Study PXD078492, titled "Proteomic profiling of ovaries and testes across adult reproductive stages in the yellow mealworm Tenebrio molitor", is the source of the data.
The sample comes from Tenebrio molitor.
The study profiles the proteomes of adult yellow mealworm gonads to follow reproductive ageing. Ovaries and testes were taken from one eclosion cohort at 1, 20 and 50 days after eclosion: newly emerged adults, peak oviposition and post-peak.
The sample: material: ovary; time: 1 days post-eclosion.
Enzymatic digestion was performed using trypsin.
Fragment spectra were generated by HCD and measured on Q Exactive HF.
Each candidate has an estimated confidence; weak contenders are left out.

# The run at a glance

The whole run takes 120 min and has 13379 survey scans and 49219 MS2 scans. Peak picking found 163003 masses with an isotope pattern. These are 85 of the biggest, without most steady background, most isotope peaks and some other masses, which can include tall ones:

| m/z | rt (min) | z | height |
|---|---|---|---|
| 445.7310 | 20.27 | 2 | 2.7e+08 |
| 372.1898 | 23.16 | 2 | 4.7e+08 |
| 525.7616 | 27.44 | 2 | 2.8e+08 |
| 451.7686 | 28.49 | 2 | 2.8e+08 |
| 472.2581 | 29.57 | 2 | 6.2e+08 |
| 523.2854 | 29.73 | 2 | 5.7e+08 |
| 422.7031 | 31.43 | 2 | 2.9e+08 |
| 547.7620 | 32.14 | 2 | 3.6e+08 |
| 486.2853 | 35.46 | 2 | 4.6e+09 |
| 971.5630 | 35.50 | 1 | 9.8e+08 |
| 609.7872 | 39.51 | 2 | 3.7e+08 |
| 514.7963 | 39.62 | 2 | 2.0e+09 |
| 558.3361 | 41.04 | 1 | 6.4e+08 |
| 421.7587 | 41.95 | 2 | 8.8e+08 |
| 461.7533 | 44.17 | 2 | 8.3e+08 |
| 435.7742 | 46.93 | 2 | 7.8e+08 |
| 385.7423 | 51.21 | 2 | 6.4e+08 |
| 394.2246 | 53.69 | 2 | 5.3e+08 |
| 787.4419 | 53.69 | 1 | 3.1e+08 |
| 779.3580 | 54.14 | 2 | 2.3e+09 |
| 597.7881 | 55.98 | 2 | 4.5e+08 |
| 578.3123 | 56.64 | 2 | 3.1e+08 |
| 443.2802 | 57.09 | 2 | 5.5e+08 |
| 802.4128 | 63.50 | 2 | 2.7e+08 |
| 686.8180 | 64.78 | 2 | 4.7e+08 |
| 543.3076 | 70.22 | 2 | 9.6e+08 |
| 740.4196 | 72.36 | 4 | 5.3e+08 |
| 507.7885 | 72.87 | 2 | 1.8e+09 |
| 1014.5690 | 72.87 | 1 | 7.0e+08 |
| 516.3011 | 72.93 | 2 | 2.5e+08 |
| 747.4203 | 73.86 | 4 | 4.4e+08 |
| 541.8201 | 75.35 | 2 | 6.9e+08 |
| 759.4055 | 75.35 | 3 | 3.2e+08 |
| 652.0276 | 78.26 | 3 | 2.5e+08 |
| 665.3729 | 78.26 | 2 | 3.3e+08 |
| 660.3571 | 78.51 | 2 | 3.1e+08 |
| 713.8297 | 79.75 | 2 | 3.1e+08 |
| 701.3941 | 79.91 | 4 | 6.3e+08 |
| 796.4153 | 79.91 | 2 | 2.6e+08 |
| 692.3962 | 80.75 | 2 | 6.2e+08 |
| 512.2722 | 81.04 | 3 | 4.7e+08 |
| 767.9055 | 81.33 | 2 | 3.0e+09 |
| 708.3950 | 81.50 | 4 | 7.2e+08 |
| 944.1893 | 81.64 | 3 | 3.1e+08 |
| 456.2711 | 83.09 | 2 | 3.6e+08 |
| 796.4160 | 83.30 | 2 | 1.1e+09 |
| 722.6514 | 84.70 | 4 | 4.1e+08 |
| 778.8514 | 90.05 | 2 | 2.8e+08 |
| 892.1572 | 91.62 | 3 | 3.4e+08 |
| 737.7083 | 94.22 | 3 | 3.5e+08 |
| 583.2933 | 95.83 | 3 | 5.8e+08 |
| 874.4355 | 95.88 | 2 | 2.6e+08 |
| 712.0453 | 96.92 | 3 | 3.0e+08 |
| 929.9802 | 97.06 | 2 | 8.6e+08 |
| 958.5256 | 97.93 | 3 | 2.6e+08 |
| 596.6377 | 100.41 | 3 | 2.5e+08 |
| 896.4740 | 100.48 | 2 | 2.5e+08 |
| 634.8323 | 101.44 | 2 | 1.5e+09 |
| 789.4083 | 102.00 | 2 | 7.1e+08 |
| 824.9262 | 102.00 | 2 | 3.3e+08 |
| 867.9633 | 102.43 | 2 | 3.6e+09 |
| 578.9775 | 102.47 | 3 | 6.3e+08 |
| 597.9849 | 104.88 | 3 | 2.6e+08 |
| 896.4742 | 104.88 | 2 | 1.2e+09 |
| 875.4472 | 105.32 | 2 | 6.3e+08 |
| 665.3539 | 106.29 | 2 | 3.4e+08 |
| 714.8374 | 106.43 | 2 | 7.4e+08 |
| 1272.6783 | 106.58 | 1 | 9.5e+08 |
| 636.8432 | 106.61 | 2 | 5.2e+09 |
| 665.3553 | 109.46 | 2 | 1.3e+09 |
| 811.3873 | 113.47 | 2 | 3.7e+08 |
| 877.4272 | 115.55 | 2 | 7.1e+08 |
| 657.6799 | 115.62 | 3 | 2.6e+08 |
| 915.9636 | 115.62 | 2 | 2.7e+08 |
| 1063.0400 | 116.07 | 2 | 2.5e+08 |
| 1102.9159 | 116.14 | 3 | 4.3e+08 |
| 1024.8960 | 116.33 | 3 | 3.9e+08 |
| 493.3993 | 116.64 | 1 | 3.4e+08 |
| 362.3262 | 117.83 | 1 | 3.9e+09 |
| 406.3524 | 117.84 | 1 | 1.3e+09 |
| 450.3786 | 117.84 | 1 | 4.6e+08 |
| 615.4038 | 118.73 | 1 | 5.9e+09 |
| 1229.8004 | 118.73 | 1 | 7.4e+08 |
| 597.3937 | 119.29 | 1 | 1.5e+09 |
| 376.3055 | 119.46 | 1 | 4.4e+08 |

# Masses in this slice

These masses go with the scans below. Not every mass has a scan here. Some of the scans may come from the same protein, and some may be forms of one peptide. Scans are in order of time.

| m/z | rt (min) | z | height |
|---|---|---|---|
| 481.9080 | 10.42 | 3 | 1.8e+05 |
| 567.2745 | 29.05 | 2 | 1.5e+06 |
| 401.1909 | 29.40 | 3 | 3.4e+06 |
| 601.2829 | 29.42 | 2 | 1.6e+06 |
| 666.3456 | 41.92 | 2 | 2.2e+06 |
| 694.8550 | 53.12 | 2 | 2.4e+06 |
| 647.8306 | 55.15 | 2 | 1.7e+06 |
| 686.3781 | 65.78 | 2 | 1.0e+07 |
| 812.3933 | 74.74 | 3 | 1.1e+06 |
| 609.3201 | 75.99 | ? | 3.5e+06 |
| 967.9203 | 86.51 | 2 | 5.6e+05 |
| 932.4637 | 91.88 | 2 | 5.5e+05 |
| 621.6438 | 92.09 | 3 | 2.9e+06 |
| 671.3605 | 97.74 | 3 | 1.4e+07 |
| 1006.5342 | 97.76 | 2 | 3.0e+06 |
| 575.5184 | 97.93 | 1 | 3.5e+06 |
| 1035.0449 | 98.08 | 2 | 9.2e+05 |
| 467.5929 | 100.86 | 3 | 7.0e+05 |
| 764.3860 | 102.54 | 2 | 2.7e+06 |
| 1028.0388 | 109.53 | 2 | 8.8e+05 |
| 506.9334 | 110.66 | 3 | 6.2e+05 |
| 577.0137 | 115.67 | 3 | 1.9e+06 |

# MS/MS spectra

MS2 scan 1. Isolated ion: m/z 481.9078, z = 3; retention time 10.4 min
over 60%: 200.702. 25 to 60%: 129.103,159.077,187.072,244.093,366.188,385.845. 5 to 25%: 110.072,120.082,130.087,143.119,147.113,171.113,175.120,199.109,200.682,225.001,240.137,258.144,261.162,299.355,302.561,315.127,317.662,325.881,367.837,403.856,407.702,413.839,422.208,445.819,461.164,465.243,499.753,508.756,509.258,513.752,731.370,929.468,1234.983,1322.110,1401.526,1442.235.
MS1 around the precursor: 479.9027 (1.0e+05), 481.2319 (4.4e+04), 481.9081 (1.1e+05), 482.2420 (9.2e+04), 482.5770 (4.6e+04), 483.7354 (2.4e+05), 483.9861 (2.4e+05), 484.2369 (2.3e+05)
What each peak is: 110.072 imm(H); 159.077 a2; 175.120 y1; 187.072 b2; 244.093 b3; 315.127 b4; 317.662 y5(2+); 366.188 y6(2+); 407.702 y7-18(2+); 465.243 y8(2+); 499.753 y9-18(2+); 508.756 y9(2+); 509.258 y9(2+) M+1; 731.370 y6; 929.468 y8
Match: DAGALSPTPHQHGR
Reliability: secure
Source protein: Vinculin (GEV33_009669, A0A8J6HFC3)

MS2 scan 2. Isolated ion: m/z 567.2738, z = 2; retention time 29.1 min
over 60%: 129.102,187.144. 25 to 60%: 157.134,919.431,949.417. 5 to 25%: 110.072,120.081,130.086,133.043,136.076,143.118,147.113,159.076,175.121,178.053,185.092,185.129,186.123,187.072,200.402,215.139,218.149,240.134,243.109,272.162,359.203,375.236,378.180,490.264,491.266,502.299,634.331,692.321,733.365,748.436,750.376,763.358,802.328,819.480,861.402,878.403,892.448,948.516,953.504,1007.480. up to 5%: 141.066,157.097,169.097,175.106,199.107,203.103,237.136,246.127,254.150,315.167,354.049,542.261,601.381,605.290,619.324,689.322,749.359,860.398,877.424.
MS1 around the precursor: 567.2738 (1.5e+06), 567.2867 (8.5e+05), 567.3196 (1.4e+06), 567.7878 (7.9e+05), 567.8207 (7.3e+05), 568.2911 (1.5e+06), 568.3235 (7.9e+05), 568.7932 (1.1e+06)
What each peak is: 157.134 a2; 175.121 y1; 185.129 b2; 375.236 y3; 490.264 y4; 605.290 y5; 692.321 y6; 763.358 y7; 949.417 y9
Match: AIADASDDVTR
Reliability: secure
Source protein: Vinculin (GEV33_009669, A0A8J6HFC3)
Another precursor seems to contribute: TLGENQIC[Carbamidomethyl]AK/2 at m/z 567.29, with 147.113 y1; 215.139 b2; 218.149 y2; 272.162 b3; 378.180 y3; 491.266 y4; 619.324 y5; 733.365 y6; 919.431 y8

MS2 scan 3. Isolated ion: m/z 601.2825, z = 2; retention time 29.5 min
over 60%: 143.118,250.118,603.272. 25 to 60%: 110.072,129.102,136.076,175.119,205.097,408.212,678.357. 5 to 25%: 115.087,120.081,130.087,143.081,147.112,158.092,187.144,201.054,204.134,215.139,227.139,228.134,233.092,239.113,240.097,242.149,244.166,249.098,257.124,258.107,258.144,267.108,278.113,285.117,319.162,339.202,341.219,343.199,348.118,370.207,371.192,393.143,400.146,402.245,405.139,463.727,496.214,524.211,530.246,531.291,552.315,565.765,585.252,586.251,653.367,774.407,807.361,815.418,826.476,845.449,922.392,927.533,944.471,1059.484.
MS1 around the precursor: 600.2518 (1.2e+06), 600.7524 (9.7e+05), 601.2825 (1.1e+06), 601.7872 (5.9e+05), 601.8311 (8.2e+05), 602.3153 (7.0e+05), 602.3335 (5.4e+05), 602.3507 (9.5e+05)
What each peak is: 110.072 imm(H); 115.087 a2; 120.081 imm(F); 143.081 b2; 158.092 y1-17; 175.119 y1; 240.097 b3-18; 258.107 b3; 402.245 y3; 408.212 y6(2+); 463.727 y7-18(2+); 496.214 a5; 524.211 b5; 530.246 y8(2+); 531.291 y4; 565.765 y9(2+); 678.357 y5; 815.418 y6; 1059.484 y8
Match: AADEHFENLR
Reliability: secure
Source protein: Vinculin (GEV33_009669, A0A8J6HFC3)

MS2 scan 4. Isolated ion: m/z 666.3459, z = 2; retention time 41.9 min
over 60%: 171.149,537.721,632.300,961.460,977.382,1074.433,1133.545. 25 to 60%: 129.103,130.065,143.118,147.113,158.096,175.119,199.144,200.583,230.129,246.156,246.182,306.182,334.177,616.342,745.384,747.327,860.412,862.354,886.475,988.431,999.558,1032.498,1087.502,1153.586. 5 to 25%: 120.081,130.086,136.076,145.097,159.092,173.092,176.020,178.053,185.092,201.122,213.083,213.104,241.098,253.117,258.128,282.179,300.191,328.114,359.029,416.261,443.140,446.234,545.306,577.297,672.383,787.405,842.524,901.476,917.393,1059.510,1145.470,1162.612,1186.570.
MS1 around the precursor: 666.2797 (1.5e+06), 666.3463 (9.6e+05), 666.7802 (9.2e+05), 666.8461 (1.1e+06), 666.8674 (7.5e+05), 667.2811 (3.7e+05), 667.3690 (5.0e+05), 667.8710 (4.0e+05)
What each peak is: 171.149 a2; 175.119 y1; 199.144 b2; 282.179 b3-18; 300.191 b3; 416.261 y3; 545.306 y4; 616.342 y5; 745.384 y6; 860.412 y7; 961.460 y8; 1032.498 y9; 1133.545 y10
Match: VVTATDEAELQR
Reliability: secure
Source protein: Eukaryotic translation initiation factor 2 subunit 1 (GEV33_008957, A0A8J6LHQ5)
Another precursor seems to contribute: WAPDDDGEAEAR/2 at m/z 666.28, with 246.156 y2; 446.234 y4; 632.300 y6; 747.327 y7; 862.354 y8; 977.382 y9; 1074.433 y10; 1145.470 y11

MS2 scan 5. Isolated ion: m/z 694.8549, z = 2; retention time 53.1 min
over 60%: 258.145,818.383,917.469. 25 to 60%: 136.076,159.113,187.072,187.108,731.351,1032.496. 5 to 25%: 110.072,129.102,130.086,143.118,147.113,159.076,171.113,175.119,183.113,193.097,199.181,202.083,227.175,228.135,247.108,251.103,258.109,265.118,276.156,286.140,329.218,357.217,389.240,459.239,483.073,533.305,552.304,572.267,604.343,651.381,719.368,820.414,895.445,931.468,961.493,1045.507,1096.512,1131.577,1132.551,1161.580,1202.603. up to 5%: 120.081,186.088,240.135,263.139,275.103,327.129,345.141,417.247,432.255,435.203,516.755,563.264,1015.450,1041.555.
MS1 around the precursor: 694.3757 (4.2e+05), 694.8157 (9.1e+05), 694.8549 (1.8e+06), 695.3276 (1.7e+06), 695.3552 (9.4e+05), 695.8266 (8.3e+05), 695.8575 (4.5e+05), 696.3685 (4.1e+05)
What each peak is: 159.113 a2; 175.119 y1; 187.108 b2; 240.135 b3-18; 258.145 b3; 286.140 internal-AVD; 329.218 a4; 357.217 b4; 432.255 y4; 459.239 y9(2+); 516.755 y10(2+); 533.305 y5; 604.343 y6; 719.368 y7; 820.414 y8; 917.469 y9; 1032.496 y10; 1202.603 y12
Match: SVAVDPTDATAVSR
Reliability: secure
Source protein: Vinculin (GEV33_009669, A0A8J6HFC3)
Another precursor seems to contribute: DAASNLSPAQMER/2 at m/z 695.33, with 187.072 b2; 258.109 b3; 345.141 b4; 435.203 y3; 563.264 y4; 572.267 b6; 731.351 y6; 818.383 y7; 931.468 y8; 1045.507 y9

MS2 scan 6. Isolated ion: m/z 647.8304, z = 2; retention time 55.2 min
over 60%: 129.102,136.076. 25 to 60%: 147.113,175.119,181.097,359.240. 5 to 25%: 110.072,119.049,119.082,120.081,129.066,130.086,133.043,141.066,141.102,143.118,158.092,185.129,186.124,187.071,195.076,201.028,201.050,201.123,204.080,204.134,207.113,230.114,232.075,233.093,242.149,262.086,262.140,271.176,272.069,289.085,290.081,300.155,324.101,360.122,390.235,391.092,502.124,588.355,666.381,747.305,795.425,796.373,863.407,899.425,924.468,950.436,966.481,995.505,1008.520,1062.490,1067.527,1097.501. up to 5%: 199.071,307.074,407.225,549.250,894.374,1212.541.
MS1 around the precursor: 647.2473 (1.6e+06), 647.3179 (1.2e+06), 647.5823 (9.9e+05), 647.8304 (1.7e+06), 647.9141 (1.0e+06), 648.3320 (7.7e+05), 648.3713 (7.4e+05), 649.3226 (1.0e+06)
What each peak is: 129.102 y1-18; 130.086 y1-17; 136.076 imm(Y); 147.113 y1; 187.071 b2; 262.140 y2; 300.155 b3; 390.235 y3; 666.381 y5; 795.425 y6; 924.468 y7; 995.505 y8
Match: ADLAEEYLKDK
Reliability: secure
Source protein: Ubiquitin-conjugating enzyme E2-18 kDa (GEV33_007290, A0A8J6HK24)

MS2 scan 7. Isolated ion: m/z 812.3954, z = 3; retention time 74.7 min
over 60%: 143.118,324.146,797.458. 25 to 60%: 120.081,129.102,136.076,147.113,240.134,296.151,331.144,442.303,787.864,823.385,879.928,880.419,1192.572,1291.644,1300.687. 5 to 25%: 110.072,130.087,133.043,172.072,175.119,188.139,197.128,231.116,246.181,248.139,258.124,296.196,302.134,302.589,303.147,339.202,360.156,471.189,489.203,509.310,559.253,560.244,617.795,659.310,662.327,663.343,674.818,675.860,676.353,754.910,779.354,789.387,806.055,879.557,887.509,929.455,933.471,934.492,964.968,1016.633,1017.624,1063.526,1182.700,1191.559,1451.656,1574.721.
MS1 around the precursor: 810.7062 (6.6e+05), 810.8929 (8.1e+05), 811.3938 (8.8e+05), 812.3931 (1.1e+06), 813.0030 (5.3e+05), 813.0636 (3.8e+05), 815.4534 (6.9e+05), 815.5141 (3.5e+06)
What each peak is: 120.081 imm(F); 129.102 y1-18; 130.087 y1-17; 147.113 y1; 248.139 a2; 258.124 b2-18; 302.134 internal-TEA; 360.156 b3-17; 489.203 b4-17; 559.253 b5-18; 560.244 b5-17; 659.310 b6-17; 674.818 y12(2+); 779.354 y14-17(2+); 787.864 y14(2+); 806.055 precursor-18(3+); 823.385 y15(2+); 879.928 y16(2+); 929.455 y17(2+); 964.968 y18(2+); 1574.721 y14
Match: QFTEAVLAPEGAPNRDQNFSDK picked at isotope +1
Reliability: probable
Source protein: Vinculin (GEV33_009669, A0A8J6HFC3)

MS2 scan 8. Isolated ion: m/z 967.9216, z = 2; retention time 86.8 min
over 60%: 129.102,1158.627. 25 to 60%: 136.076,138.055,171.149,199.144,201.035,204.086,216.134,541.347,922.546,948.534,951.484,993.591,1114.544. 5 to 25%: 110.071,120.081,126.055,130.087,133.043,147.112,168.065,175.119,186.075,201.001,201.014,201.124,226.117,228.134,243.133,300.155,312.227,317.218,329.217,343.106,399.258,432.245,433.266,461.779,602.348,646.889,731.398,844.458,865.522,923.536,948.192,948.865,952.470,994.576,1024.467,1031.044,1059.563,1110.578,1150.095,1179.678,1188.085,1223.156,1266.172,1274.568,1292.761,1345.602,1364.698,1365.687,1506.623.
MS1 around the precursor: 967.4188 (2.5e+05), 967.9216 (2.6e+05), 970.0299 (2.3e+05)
What each peak is: 129.102 y1-18; 130.087 y1-17; 133.043 imm(C(cam)); 136.076 imm(Y); 147.112 y1; 300.155 b3; 317.218 y3; 432.245 y4; 602.348 y6; 731.398 y7; 951.484 y9; 1114.544 y10; 1274.568 y11; 1345.602 y12
Match: ADIEC[Carbamidomethyl]AC[Carbamidomethyl]YGYEGIDAVK picked at isotope +1
Reliability: secure
Source protein: Eukaryotic translation initiation factor 2 subunit 1 (GEV33_008957, A0A8J6LHQ5)

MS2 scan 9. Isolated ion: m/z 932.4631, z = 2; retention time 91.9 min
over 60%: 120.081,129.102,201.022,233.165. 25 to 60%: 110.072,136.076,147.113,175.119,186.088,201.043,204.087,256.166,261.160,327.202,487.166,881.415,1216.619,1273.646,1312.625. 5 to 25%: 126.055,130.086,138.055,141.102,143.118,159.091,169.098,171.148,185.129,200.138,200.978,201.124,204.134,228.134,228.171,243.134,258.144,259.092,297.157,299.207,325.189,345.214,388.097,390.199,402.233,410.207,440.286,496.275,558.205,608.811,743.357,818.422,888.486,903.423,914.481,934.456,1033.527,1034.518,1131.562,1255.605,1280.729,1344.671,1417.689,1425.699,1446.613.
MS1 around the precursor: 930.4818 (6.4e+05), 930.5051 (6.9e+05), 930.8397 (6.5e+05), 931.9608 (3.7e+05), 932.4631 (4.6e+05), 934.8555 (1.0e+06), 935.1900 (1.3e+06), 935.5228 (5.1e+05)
What each peak is: 120.081 imm(F); 129.102 y1-18; 130.086 y1-17; 147.113 y1; 159.091 imm(W); 233.165 a2; 258.144 y2-18; 261.160 b2; 390.199 b3; 608.811 y10(2+); 1216.619 y10; 1273.646 y11; 1344.671 y12
Match: FLEEAGPSVDWDKIEK picked at isotope +1
Reliability: probable
Source protein: UTP--glucose-1-phosphate uridylyltransferase (GEV33_005925, A0A8J6HMT9)

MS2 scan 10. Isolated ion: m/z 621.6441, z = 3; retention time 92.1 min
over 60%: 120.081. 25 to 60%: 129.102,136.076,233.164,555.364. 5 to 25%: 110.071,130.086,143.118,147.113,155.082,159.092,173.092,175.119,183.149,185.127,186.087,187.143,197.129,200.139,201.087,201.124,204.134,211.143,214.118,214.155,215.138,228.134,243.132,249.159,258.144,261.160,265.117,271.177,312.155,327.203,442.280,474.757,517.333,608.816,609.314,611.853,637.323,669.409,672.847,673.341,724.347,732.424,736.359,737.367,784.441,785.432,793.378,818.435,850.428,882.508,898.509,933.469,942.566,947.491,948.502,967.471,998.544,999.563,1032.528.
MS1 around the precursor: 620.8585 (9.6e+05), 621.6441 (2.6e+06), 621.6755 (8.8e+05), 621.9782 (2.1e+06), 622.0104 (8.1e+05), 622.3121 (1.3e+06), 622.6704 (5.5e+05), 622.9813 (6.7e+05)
What each peak is: 120.081 imm(F); 129.102 y1-18; 130.086 y1-17; 147.113 y1; 159.092 imm(W); 233.164 a2; 258.144 y2-18; 261.160 b2; 517.333 y4; 608.816 y10(2+); 609.314 y10(2+) M+1; 637.323 y11(2+); 672.847 y12(2+); 737.367 y13(2+); 793.378 y14-17(2+); 818.435 y6; 933.469 y7; 1032.528 y8
Match: FLEEAGPSVDWDKIEK
Reliability: secure
Source protein: UTP--glucose-1-phosphate uridylyltransferase (GEV33_005925, A0A8J6HMT9)

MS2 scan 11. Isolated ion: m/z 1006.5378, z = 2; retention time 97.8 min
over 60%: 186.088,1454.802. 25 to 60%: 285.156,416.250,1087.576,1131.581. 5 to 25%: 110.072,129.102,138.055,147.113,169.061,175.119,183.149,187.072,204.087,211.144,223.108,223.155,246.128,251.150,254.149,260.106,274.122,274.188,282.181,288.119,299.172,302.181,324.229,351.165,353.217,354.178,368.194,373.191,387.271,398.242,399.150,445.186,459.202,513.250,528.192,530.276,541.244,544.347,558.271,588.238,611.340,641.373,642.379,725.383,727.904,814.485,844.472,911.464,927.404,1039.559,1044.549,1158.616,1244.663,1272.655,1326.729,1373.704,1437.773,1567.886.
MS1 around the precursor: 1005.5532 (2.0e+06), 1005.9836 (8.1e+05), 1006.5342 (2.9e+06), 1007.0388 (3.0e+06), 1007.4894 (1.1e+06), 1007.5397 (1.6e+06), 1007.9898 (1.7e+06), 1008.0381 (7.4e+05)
What each peak is: 129.102 y1-18; 147.113 y1; 169.061 b2-17; 183.149 internal-LP-28; 186.088 b2; 211.144 internal-LP; 246.128 internal-C[Carbamidomethyl]L-28; 260.106 internal-VC[Carbamidomethyl]; 274.122 internal-C[Carbamidomethyl]L; 285.156 b3; 288.119 internal-SAE; 324.229 internal-LPI; 373.191 internal-VC[Carbamidomethyl]L; 398.242 y4-18; 416.250 y4; 445.186 b4; 530.276 a5; 541.244 b5-17; 544.347 y5; 558.271 b5; 611.340 internal-PIISAE; 727.904 y13(2+); 844.472 y7; 1039.559 b10; 1044.549 y9; 1131.581 y10; 1244.663 y11; 1437.773 y13-17; 1454.802 y13; 1567.886 y14
Match: GQVC[Carbamidomethyl]LPIISAENWKPATK
Reliability: secure
Source protein: Ubiquitin-conjugating enzyme E2-18 kDa (GEV33_007290, A0A8J6HK24)

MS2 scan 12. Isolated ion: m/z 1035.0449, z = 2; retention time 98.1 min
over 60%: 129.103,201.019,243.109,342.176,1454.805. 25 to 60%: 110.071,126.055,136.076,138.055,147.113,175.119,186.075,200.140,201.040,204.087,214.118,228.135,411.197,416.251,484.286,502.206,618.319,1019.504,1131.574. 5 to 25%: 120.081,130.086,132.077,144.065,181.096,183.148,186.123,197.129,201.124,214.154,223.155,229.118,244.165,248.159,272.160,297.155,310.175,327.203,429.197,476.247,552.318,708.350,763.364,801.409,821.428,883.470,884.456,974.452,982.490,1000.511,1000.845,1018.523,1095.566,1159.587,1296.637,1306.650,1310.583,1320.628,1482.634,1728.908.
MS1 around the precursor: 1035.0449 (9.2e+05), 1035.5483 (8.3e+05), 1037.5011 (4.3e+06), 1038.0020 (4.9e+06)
What each peak is: 129.103 y1-18; 130.086 y1-17; 147.113 y1; 243.109 b2; 248.159 y2; 272.160 internal-ISA; 342.176 b3; 416.251 y4; 502.206 b4; 1131.574 y10; 1454.805 y13
Match: [Carbamidomethyl]-GQVC[Carbamidomethyl]LPIISAENWKPATK
Reliability: uncertain
Source protein: Ubiquitin-conjugating enzyme E2-18 kDa (GEV33_007290, A0A8J6HK24), if the peptide is right

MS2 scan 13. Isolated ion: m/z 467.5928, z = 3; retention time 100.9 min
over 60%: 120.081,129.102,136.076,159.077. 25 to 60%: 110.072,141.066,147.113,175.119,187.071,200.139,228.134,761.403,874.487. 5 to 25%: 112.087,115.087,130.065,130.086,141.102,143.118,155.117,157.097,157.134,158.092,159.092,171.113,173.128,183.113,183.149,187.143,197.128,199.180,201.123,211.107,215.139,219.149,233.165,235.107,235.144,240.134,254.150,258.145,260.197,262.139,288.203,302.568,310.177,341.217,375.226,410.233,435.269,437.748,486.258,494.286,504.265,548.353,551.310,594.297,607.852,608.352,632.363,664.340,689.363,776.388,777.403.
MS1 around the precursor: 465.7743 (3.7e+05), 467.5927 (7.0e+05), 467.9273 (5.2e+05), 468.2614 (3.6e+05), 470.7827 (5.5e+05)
What each peak is: 129.102 y1-18; 130.086 y1-17; 147.113 y1; 159.077 a2; 187.071 b2; 262.139 y2; 341.217 internal-LNL; 375.226 y3; 437.748 y7(2+); 486.258 y4-18; 494.286 y8(2+); 504.265 y4; 551.310 y9(2+); 607.852 y10(2+); 608.352 y10(2+) M+1; 632.363 y5; 761.403 y6; 874.487 y7
Match: DALNLLEKELDK
Reliability: secure
Source protein: UTP--glucose-1-phosphate uridylyltransferase (GEV33_005925, A0A8J6HMT9)

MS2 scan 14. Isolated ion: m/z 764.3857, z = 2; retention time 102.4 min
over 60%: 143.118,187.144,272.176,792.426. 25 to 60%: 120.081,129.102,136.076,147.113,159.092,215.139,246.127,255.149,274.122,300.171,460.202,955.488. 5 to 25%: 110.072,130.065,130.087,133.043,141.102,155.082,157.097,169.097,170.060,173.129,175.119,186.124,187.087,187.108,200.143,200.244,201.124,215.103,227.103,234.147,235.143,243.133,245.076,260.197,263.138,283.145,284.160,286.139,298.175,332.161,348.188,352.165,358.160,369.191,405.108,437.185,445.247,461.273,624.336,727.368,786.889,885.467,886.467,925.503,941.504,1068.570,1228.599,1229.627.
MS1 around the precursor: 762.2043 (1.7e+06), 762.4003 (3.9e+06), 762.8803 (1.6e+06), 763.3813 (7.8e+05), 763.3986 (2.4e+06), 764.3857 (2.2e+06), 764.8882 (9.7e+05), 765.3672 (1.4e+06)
What each peak is: 129.102 y1-18; 130.087 y1-17; 133.043 imm(C(cam)); 136.076 imm(Y); 147.113 y1; 159.092 imm(W); 234.147 y2; 272.176 a2; 300.171 b2; 332.161 internal-YPA; 348.188 y3; 437.185 internal-C[Carbamidomethyl]IY; 445.247 internal-IYPA; 460.202 b3; 461.273 y4; 624.336 y5; 792.426 y7; 955.488 y8; 1068.570 y9; 1228.599 y10
Match: WIC[Carbamidomethyl]IYPAYINSK
Reliability: secure
Source protein: Signal recognition particle 19 kDa protein (GEV33_004841, A0A8J6HMJ5)

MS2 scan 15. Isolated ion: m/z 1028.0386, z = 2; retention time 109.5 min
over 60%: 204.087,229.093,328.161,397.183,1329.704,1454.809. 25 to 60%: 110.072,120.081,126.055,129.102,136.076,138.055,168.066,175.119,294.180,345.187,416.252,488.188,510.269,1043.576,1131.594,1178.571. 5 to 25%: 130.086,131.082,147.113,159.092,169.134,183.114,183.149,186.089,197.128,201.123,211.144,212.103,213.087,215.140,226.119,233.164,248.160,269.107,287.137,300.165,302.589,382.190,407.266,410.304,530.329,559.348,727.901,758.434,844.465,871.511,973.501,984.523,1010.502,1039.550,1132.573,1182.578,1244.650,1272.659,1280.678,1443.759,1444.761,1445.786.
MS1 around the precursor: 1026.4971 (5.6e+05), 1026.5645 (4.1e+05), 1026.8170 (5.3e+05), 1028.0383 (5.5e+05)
Against scan 11, the neutral mass is about 43.00 Da heavier. Shared peaks include that scan's y1, y4, y7, y10, y11, y13 and y13(2+). Moved by the same mass: that scan's b2 to 229.093, b3 to 328.161, b4 to 488.188.
What each peak is: 129.102 y1-18; 130.086 y1-17; 147.113 y1; 159.092 imm(W); 229.093 b2; 248.160 y2; 300.165 a3; 328.161 b3; 416.252 y4; 488.188 b4; 727.901 y13(2+); 844.465 y7; 973.501 y8; 1131.594 y10; 1244.650 y11; 1454.809 y13
Match: [Carbamyl]-GQVC[Carbamidomethyl]LPIISAENWKPATK
Reliability: probable
Source protein: Ubiquitin-conjugating enzyme E2-18 kDa (GEV33_007290, A0A8J6HK24)

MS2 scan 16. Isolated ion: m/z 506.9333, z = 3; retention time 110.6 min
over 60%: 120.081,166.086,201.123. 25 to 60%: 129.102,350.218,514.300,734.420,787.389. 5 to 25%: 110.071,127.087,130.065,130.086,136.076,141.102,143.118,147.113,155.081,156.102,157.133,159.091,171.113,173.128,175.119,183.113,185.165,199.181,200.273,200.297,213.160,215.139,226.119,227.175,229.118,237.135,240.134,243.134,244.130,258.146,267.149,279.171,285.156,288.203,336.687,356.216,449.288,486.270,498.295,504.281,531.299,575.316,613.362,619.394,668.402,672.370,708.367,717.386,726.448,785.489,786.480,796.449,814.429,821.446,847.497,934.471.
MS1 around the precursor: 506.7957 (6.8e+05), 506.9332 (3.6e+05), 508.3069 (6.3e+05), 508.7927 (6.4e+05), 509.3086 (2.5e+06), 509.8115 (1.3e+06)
What each peak is: none made
Match: no confident match

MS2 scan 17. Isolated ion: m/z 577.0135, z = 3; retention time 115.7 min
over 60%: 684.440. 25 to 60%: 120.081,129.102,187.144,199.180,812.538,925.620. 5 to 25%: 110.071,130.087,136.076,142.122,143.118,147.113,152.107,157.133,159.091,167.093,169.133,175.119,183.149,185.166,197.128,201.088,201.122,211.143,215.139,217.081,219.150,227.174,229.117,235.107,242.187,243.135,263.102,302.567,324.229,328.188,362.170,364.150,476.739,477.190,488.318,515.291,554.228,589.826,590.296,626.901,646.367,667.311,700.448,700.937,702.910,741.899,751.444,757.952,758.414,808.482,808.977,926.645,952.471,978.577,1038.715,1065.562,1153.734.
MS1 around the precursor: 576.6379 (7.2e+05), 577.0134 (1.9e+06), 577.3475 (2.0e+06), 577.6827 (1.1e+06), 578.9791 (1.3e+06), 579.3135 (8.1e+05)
What each peak is: 120.081 imm(F); 175.119 y1; 187.144 a2; 197.128 b2-18; 199.180 internal-IL-28; 201.122 internal-IS; 215.139 b2; 217.081 internal-TD; 227.174 internal-IL; 229.117 internal-DI; 235.107 internal-DF-28; 242.187 internal-LK; 263.102 internal-DF; 328.188 internal-VDI; 362.170 internal-DFV; 364.150 internal-TDF; 488.318 y4; 626.901 y11(2+); 684.440 y6; 700.448 y12(2+); 757.952 y13(2+); 808.482 y14(2+); 808.977 y14(2+) M+1; 812.538 y7; 925.620 y8; 1038.715 y9; 1153.734 y10
Match: LTDFVDILKPVLISR
Reliability: secure
Source protein: acid phosphatase (GEV33_008474, A0A8J6HH84)

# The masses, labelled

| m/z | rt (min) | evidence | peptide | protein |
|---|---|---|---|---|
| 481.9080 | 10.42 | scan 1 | DAGALSPTPHQHGR | Vinculin (A0A8J6HFC3) |
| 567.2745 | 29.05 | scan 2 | AIADASDDVTR | Vinculin (A0A8J6HFC3) |
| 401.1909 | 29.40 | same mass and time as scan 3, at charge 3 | AADEHFENLR | Vinculin (A0A8J6HFC3) |
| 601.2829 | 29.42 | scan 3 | AADEHFENLR | Vinculin (A0A8J6HFC3) |
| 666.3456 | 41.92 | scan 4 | VVTATDEAELQR | Eukaryotic translation initiation factor 2 subunit 1 (A0A8J6LHQ5) |
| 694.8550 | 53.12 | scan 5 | SVAVDPTDATAVSR | Vinculin (A0A8J6HFC3) |
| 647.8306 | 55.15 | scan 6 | ADLAEEYLKDK | Ubiquitin-conjugating enzyme E2-18 kDa (A0A8J6HK24) |
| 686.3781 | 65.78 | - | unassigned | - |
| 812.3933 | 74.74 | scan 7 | QFTEAVLAPEGAPNRDQNFSDK picked at isotope +1 | Vinculin (A0A8J6HFC3) |
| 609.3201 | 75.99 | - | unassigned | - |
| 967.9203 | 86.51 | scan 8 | ADIEC[Carbamidomethyl]AC[Carbamidomethyl]YGYEGIDAVK picked at isotope +1 | Eukaryotic translation initiation factor 2 subunit 1 (A0A8J6LHQ5) |
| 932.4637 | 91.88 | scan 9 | FLEEAGPSVDWDKIEK picked at isotope +1 | UTP--glucose-1-phosphate uridylyltransferase (A0A8J6HMT9) |
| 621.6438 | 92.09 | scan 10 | FLEEAGPSVDWDKIEK | UTP--glucose-1-phosphate uridylyltransferase (A0A8J6HMT9) |
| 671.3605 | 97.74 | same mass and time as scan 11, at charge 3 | GQVC[Carbamidomethyl]LPIISAENWKPATK | Ubiquitin-conjugating enzyme E2-18 kDa (A0A8J6HK24) |
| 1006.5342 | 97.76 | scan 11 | GQVC[Carbamidomethyl]LPIISAENWKPATK | Ubiquitin-conjugating enzyme E2-18 kDa (A0A8J6HK24) |
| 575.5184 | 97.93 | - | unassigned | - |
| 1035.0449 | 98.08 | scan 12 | [Carbamidomethyl]-GQVC[Carbamidomethyl]LPIISAENWKPATK (only a guess) | Ubiquitin-conjugating enzyme E2-18 kDa (A0A8J6HK24), if the peptide is right |
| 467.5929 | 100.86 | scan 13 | DALNLLEKELDK | UTP--glucose-1-phosphate uridylyltransferase (A0A8J6HMT9) |
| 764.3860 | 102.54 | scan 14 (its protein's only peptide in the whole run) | WIC[Carbamidomethyl]IYPAYINSK | Signal recognition particle 19 kDa protein (A0A8J6HMJ5) (rests on one peptide) |
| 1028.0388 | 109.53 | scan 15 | [Carbamyl]-GQVC[Carbamidomethyl]LPIISAENWKPATK | Ubiquitin-conjugating enzyme E2-18 kDa (A0A8J6HK24) |
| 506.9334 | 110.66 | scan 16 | unassigned | - |
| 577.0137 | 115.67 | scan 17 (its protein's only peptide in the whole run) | LTDFVDILKPVLISR | acid phosphatase (A0A8J6HH84) (rests on one peptide) |

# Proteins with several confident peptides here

- Scans 1, 2, 3, 5 and 7: 5 peptides of Vinculin (GEV33_009669, A0A8J6HFC3). These scans cover residues 90-111, 173-182, 286-299, 349-362 and 486-496 of its 599 residues.
- Scans 4 and 8: 2 peptides of Eukaryotic translation initiation factor 2 subunit 1 (GEV33_008957, A0A8J6LHQ5). These scans cover residues 192-208 and 276-287 of its 330 residues.
- Scans 6, 11 and 15: 2 peptides of Ubiquitin-conjugating enzyme E2-18 kDa (GEV33_007290, A0A8J6HK24). These scans cover residues 83-100 and 123-133 of its 154 residues. Scan 12 may belong here too.
- Scans 9, 10 and 13: 2 peptides of UTP--glucose-1-phosphate uridylyltransferase (GEV33_005925, A0A8J6HMT9). These scans cover residues 28-39 and 66-81 of its 129 residues.